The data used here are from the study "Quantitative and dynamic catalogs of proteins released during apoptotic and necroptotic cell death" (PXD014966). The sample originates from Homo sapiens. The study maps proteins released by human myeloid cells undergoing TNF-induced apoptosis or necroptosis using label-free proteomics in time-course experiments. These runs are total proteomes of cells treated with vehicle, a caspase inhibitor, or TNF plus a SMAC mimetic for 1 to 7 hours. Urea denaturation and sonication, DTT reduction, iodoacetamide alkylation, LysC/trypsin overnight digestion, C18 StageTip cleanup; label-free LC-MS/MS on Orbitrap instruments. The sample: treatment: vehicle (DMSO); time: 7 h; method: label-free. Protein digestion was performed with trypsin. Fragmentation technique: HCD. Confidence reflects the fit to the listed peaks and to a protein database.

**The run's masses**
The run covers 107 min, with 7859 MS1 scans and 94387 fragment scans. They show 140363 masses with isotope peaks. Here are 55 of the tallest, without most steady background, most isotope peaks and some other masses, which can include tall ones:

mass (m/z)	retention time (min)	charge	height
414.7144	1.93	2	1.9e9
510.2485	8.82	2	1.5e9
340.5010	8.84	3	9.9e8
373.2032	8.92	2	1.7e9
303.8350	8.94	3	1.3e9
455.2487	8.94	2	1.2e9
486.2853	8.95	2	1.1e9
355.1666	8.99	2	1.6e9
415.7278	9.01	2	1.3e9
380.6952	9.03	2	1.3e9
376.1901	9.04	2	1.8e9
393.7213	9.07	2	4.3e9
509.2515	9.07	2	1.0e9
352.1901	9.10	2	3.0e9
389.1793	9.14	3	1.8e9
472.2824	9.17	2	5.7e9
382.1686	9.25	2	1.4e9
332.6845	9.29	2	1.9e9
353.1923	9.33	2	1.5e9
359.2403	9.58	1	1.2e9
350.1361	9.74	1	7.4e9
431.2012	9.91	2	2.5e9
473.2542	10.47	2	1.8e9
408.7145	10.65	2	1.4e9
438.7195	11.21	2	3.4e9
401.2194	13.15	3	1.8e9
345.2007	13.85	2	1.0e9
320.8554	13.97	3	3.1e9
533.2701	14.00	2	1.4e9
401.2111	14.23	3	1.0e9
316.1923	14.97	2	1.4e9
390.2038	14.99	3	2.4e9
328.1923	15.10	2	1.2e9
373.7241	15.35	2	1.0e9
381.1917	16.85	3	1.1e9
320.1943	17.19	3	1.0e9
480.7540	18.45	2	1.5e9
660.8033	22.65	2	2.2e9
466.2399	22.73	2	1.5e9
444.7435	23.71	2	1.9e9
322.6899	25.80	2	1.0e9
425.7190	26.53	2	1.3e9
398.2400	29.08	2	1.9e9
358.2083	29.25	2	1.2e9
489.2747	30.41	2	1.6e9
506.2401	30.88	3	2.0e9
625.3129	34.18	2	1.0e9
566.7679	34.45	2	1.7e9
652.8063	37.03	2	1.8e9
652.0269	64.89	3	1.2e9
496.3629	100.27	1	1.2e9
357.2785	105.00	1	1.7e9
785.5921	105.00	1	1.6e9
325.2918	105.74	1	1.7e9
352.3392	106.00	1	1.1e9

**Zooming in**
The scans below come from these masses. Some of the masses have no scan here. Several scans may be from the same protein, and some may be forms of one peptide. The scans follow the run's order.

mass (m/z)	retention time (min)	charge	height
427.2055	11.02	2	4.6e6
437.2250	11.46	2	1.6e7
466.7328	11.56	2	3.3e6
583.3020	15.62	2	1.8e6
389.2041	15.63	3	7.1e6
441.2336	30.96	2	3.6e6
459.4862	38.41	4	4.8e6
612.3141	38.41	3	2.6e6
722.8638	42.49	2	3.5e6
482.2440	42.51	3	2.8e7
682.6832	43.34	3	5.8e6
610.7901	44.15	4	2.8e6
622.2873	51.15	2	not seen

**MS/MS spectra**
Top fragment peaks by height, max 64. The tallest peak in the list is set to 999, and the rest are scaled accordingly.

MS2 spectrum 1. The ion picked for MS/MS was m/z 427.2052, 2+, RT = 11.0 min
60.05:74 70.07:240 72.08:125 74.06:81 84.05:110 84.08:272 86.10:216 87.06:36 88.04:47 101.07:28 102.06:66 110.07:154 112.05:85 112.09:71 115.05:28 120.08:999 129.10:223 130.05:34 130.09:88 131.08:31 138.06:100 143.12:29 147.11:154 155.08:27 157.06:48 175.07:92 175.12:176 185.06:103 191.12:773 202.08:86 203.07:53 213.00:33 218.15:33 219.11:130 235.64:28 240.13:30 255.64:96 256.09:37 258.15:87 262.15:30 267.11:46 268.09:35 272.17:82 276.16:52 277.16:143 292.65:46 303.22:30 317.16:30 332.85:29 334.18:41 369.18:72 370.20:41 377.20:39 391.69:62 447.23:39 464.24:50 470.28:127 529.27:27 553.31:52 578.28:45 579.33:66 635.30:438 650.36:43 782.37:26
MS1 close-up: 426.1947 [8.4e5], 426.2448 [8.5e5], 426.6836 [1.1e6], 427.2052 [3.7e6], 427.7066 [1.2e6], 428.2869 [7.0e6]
Possible sequences:
1) AFGNSTEK (high)
Annotated peaks: 120.08: imm. F; 191.12: a2; 635.30: y6; 84.08: imm. K-NH3; 129.10: y1-H2O; 147.11: y1; 219.11: b2; 84.05: imm. E-H2O; 130.09: y1-NH3; 258.15: y2-H2O; 202.08: int. NS; 74.06: imm. T; 60.05: imm. S; 102.06: imm. E; 391.69: y7++; 276.16: y2; 464.24: y4; 578.28: y5; 377.20: y3; 87.06: imm. N; 782.37: y7

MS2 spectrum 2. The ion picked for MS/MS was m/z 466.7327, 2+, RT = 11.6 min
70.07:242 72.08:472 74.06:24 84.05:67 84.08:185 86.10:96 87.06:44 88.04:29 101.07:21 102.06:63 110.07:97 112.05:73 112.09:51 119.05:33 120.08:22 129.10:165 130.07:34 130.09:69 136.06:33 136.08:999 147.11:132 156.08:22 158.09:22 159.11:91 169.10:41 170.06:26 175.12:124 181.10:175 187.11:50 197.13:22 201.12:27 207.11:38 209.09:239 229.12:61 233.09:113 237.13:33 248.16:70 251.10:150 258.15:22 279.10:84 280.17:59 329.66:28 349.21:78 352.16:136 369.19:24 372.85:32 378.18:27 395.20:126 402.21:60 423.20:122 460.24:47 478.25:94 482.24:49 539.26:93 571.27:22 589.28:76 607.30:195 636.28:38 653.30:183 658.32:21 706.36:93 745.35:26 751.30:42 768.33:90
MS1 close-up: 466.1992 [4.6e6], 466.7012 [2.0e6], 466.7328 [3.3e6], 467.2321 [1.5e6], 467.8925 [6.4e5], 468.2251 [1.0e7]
Possible sequences:
1) EPVEETTK (high)
Annotated peaks: 72.08: imm. V; 70.07: imm. P; 209.09: b2-H2O; 607.30: y5; 84.08: imm. K-NH3; 129.10: y1-H2O; 147.11: y1; 478.25: y4; 706.36: y6; 349.21: y3; 589.28: y5-H2O; 248.16: y2; 130.09: y1-NH3; 84.05: imm. E-H2O; 102.06: a1; 402.21: y7++; 460.24: y4-H2O; 74.06: imm. T
Another precursor seems to contribute: YDNGSGYR, charge 2, m/z 466.20; its peaks: 175.12: y1; 279.10: b2; 395.20: y3; 482.24: y4; 539.26: y5; 653.30: y6; 768.33: y7

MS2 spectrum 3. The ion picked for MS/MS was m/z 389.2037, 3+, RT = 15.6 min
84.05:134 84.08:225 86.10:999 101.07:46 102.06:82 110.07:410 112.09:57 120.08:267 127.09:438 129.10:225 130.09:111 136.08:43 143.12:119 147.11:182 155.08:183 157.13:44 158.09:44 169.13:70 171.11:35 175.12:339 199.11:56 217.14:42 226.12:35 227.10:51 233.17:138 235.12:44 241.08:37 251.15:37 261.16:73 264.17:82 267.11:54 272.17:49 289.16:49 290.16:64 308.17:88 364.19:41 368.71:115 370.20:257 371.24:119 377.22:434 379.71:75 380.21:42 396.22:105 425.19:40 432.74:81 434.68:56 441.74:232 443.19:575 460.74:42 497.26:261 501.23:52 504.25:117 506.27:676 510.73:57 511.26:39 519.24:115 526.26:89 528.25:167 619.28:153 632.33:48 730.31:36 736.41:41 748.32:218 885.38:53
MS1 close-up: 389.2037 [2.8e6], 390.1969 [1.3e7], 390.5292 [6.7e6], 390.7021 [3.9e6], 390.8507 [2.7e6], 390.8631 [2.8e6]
Possible sequences:
1) GPEEPERPVR (high)
Annotated peaks: 506.27: y8++; 127.09: a2; 377.22: y6++; 175.12: y1; 497.26: y8-H2O++; 370.20: y9+++; 441.74: y7++; 155.08: b2; 84.05: imm. E-H2O; 371.24: y3; 368.71: y6-NH3++; 102.06: imm. E; 264.17: y4++; 432.74: y7-H2O++; 112.09: imm. R-NH3; 158.09: y1-NH3; 736.41: y6-NH3
Another precursor seems to contribute: LGIHEDSQNR, charge 3, m/z 390.19; its peaks: 171.11: b2; 289.16: y2; 504.25: y4; 619.28: y5; 748.32: y6; 885.38: y7

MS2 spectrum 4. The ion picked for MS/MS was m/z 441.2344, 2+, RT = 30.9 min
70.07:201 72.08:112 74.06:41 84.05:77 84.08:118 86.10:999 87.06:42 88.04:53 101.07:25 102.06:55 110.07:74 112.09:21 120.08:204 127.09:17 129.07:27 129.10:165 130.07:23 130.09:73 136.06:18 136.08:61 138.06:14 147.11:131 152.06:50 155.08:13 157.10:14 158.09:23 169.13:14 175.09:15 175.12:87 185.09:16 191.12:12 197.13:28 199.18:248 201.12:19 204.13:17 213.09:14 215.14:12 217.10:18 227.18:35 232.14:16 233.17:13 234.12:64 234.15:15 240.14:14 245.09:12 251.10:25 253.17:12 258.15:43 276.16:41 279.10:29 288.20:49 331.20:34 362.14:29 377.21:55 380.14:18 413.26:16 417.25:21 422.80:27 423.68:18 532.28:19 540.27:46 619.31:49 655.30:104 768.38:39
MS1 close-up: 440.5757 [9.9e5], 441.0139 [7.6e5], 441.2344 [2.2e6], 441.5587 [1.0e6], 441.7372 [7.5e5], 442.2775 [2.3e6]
Possible sequences:
1) LLDYTEK (high)
Annotated peaks: 86.10: imm. L/I; 199.18: a2; 129.10: y1-H2O; 147.11: y1; 84.08: imm. K-NH3; 655.30: y5; 84.05: imm. E-H2O; 130.09: y1-NH3; 136.08: imm. Y; 377.21: y3; 102.06: imm. E; 88.04: imm. D; 540.27: y4; 258.15: y2-H2O; 276.16: y2; 74.06: imm. T; 768.38: y6; 227.18: b2; 362.14: int. DYT-H2O; 279.10: int. DY; 251.10: int. DY-CO; 380.14: int. DYT

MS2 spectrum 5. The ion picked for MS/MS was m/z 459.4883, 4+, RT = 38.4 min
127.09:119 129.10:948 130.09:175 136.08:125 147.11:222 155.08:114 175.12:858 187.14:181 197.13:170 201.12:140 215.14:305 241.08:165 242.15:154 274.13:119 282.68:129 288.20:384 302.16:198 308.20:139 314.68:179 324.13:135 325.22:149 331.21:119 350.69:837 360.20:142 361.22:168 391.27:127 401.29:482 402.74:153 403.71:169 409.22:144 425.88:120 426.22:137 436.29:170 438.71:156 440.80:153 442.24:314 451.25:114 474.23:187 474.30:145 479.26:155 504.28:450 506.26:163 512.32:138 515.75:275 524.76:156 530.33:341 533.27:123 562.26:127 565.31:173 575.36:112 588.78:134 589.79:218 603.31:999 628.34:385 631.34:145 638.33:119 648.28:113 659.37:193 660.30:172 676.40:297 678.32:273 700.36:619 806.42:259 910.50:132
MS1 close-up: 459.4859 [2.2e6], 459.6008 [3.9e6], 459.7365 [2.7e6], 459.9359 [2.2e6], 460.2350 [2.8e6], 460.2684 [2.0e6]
Possible sequences:
1) GPHC[Carbamidomethyl]ERPLTQEELLR (high)
Annotated peaks: 175.12: y1; 401.29: y3; 288.20: y2; 530.33: y4; 515.75: b9-H2O++; 659.37: y5; 474.23: b8++; 524.76: b9++; 512.32: y4-H2O; 588.78: b10++; 274.13: b3-H2O; 127.09: a2; 155.08: b2
Another precursor seems to contribute: IQKPPLPPTTER, charge 3, m/z 459.60; its peaks: 242.15: b2; 506.26: y4; 603.31: y5; 700.36: y6; 910.50: y8

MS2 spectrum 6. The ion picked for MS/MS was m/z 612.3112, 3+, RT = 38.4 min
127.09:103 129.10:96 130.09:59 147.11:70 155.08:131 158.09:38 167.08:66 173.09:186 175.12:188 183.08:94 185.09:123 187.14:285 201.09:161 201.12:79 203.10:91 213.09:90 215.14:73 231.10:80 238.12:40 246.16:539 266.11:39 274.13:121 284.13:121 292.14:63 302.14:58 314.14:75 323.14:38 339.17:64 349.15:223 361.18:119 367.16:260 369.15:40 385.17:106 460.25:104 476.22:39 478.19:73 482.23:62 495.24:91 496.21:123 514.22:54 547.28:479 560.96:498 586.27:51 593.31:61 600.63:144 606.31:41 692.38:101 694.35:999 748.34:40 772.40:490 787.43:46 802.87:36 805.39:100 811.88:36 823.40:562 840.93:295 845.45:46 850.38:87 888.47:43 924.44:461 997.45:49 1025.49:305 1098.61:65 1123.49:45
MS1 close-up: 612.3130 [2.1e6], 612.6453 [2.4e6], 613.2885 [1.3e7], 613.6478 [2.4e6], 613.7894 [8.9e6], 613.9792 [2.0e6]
Possible sequences:
1) GPHC[Carbamidomethyl]ERPLTQEELLR (high)
Annotated peaks: 560.96: y13+++; 772.40: y12++; 840.93: y13++; 175.12: y1; 155.08: b2; 274.13: b3-H2O; 127.09: a2; 692.38: y11++; 1098.61: y9; 292.14: b3; 593.31: y14+++; 787.43: y6; 606.31: parent-H2O+++; 158.09: y1-NH3
Another precursor seems to contribute: EATTEFSVDAR, charge 2, m/z 613.29; its peaks: 201.09: b2; 246.16: y2; 302.14: b3; 361.18: y3; 460.25: y4; 547.28: y5; 694.35: y6; 823.40: y7; 924.44: y8; 1025.49: y9

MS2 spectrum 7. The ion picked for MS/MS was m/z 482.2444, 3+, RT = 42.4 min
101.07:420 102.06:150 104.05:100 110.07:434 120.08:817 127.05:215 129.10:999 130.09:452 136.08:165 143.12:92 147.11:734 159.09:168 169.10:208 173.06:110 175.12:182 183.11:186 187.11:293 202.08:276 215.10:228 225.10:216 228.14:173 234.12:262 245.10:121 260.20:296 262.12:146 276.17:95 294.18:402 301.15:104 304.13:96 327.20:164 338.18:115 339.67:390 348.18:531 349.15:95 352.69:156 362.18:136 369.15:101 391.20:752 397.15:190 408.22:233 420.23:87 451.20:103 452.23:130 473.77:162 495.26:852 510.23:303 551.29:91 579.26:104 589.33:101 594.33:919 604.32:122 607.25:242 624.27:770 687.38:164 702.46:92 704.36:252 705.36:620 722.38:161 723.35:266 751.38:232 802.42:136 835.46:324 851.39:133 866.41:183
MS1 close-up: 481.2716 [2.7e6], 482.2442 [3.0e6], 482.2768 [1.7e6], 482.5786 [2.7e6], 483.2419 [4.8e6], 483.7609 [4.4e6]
Possible sequences:
1) GDSHLNVQVSNFK (high)
Annotated peaks: 129.10: y1-H2O; 594.33: y5; 495.26: y4; 120.08: imm. F; 624.27: b6; 391.20: y3-NH3; 147.11: y1; 705.36: y6-NH3; 130.09: y1-NH3; 110.07: imm. H; 101.07: imm. Q; 294.18: y2; 510.23: b5; 187.11: int. VS; 202.08: int. SN; 723.35: b7; 234.12: int. NF-CO; 607.25: b6-NH3; 408.22: y3; 225.10: int. SH; 169.10: int. VS-H2O; 397.15: b4; 228.14: int. LN; 327.20: int. LNV; 722.38: y6; 352.69: y6-H2O++; 262.12: int. NF; 362.18: b7++; 452.23: int. SHLN; 338.18: int. SHL; 173.06: b2; 301.15: int. VSN; 369.15: a4; 304.13: b6-NH3++; 276.17: y2-H2O; 349.15: int. SNF

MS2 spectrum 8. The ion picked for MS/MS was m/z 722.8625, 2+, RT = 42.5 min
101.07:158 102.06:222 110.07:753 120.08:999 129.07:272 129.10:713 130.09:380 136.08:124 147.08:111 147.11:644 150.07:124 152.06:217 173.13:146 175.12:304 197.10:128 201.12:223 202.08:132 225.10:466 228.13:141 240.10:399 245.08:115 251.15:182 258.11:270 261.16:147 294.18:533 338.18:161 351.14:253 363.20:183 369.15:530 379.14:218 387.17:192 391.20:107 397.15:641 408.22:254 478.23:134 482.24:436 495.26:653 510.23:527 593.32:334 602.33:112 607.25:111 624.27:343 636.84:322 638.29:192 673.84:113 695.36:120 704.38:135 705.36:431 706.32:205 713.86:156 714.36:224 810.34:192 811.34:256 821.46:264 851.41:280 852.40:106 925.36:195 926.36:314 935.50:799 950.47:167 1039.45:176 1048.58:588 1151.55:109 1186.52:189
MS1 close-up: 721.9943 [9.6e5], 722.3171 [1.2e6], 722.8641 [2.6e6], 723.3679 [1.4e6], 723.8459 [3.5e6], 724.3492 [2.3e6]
The same neutral mass as scan 7, in a different charge state and at about the same time. The peaks in common include scan 7's b4, b5, b6, y1, y2, y3 and y4.
Possible sequences:
1) GDSHLNVQVSNFK (high)
Annotated peaks: 120.08: imm. F; 935.50: y8; 110.07: imm. H; 129.10: y1-H2O; 495.26: y4; 147.11: y1; 397.15: b4; 1048.58: y9; 294.18: y2; 369.15: a4; 510.23: b5; 225.10: int. SH; 482.24: a5; 705.36: y6-NH3; 130.09: y1-NH3; 624.27: b6; 593.32: y10++; 636.84: y11++; 851.41: b8; 821.46: y7; 408.22: y3; 714.36: parent-NH3++; 379.14: b4-H2O; 706.32: b7-NH3; 251.15: int. HL; 950.47: b9; 338.18: int. SHL; 101.07: imm. Q; 713.86: parent-H2O++; 228.13: int. LN; 478.23: y4-NH3; 202.08: int. SN; 197.10: int. SH-CO; 607.25: b6-NH3; 1151.55: b11; 391.20: y3-NH3

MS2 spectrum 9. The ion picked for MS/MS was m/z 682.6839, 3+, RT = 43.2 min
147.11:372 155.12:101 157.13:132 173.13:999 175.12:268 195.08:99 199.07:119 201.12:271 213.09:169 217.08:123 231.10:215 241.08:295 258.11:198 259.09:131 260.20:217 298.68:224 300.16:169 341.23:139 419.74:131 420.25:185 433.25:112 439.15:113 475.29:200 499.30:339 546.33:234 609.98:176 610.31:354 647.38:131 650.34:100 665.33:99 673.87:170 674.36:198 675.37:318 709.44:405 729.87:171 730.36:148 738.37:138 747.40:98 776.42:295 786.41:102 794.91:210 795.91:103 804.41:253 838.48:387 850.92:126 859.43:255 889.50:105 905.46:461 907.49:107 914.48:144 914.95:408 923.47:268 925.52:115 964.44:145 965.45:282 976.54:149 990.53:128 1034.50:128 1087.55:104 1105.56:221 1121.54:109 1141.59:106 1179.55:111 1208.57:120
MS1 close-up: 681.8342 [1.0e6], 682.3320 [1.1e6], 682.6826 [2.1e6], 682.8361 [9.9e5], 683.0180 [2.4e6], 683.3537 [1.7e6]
Possible sequences:
1) LRTAGPLESSETEEASQLK (high)
Annotated peaks: 905.46: y8; 709.44: b7; 838.48: b8; 147.11: y1; 499.30: b5; 675.37: y6; 804.41: y7; 546.33: y5; 298.68: b6++; 260.20: y2; 475.29: y4; 419.74: b8++; 1034.50: y9; 1208.57: y11; 925.52: b9; 1121.54: y10; 1141.59: b11; 786.41: y7-H2O

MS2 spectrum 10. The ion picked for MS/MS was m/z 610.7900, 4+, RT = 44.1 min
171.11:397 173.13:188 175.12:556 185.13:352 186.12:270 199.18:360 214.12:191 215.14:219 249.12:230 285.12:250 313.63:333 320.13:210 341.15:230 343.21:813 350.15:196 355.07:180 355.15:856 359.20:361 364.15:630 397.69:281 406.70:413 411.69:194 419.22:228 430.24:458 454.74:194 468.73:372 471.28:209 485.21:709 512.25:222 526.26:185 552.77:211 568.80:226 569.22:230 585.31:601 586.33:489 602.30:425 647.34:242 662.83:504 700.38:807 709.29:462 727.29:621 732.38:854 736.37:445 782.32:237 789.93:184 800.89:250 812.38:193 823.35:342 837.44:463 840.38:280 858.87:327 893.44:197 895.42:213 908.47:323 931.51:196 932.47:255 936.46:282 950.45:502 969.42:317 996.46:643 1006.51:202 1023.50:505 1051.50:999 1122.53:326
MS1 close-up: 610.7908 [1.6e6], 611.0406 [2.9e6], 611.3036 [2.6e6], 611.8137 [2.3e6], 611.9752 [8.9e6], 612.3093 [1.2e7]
Possible sequences:
1) RC[Carbamidomethyl]HDGTIEFTSIDAHNGVAPSR (high)
Annotated peaks: 355.15: b6-H2O++; 700.38: y7; 485.21: b8++; 364.15: b6++; 727.29: b6; 175.12: y1; 1023.50: y10; 662.83: y13++; 586.33: y6; 837.44: y8; 709.29: b6-H2O; 430.24: y4; 736.37: y14++; 171.11: int. VA; 359.20: y3; 823.35: b7-NH3; 313.63: b5++; 908.47: y9; 969.42: b8; 936.46: y18++; 840.38: b7; 285.12: b4++; 800.89: y15++; 249.12: int. FT; 419.22: y8++; 568.80: y11++; 512.25: y10++; 215.14: int. TI; 454.74: y9++; 411.69: b7-H2O++

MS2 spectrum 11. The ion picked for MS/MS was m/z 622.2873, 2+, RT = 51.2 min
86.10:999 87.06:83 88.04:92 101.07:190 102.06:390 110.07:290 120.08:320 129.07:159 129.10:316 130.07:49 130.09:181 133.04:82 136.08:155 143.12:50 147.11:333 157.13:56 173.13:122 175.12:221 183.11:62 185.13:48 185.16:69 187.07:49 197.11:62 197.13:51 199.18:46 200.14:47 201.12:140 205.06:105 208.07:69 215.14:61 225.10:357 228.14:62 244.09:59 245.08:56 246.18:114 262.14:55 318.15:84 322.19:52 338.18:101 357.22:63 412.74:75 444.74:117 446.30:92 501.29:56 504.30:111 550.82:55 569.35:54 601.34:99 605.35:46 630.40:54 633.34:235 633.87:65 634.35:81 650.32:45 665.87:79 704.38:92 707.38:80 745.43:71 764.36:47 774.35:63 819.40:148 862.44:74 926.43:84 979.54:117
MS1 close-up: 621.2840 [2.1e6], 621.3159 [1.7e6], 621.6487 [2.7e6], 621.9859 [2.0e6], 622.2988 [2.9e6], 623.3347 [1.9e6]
Possible sequences:
1) M[Oxidation]GIGM[Oxidation]AEFLDK (fairly high)
Annotated peaks: 86.10: imm. L/I; 102.06: imm. E; 147.11: y1; 120.08: imm. F; 129.10: y1-H2O; 130.09: y1-NH3; 205.06: b2; 88.04: imm. D; 926.43: y8; 318.15: b3; 862.44: y8-CH4SO; 228.14: int. GIG; 262.14: y2
Another precursor seems to contribute: RVTFEADENENITVVK, charge 3, m/z 621.99; its peaks: 246.18: y2; 357.22: b3; 446.30: y4; 504.30: b4; 633.34: b5; 704.38: b6; 819.40: b7

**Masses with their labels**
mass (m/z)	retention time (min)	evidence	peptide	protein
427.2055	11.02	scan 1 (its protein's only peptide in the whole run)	AFGNSTEK	USP16 (rests on one peptide)
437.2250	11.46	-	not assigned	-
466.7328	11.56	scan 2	EPVEETTK	TASOR
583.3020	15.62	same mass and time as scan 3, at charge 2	GPEEPERPVR	TASOR
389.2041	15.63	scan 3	GPEEPERPVR	TASOR
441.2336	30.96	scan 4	LLDYTEK	VRK1
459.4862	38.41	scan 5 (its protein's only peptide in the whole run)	GPHC[Carbamidomethyl]ERPLTQEELLR	VPS72 (rests on one peptide)
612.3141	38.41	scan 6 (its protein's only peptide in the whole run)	GPHC[Carbamidomethyl]ERPLTQEELLR	VPS72 (rests on one peptide)
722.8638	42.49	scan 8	GDSHLNVQVSNFK	MTDH
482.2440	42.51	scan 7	GDSHLNVQVSNFK	MTDH
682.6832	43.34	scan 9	LRTAGPLESSETEEASQLK	RRBP1
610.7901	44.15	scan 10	RC[Carbamidomethyl]HDGTIEFTSIDAHNGVAPSR	VRK1
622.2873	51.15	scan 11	M[Oxidation]GIGM[Oxidation]AEFLDK	FDFT1

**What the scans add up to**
- Scans 2 and 3: 2 peptides of Protein TASOR (TASOR, Q9UK61). These scans cover residues 88-97 and 1185-1192 of its 1670 residues.
- Scans 4 and 10: 2 peptides of Serine/threonine-protein kinase VRK1 (VRK1, Q99986). These scans cover residues 219-240 and 308-314 of its 396 residues.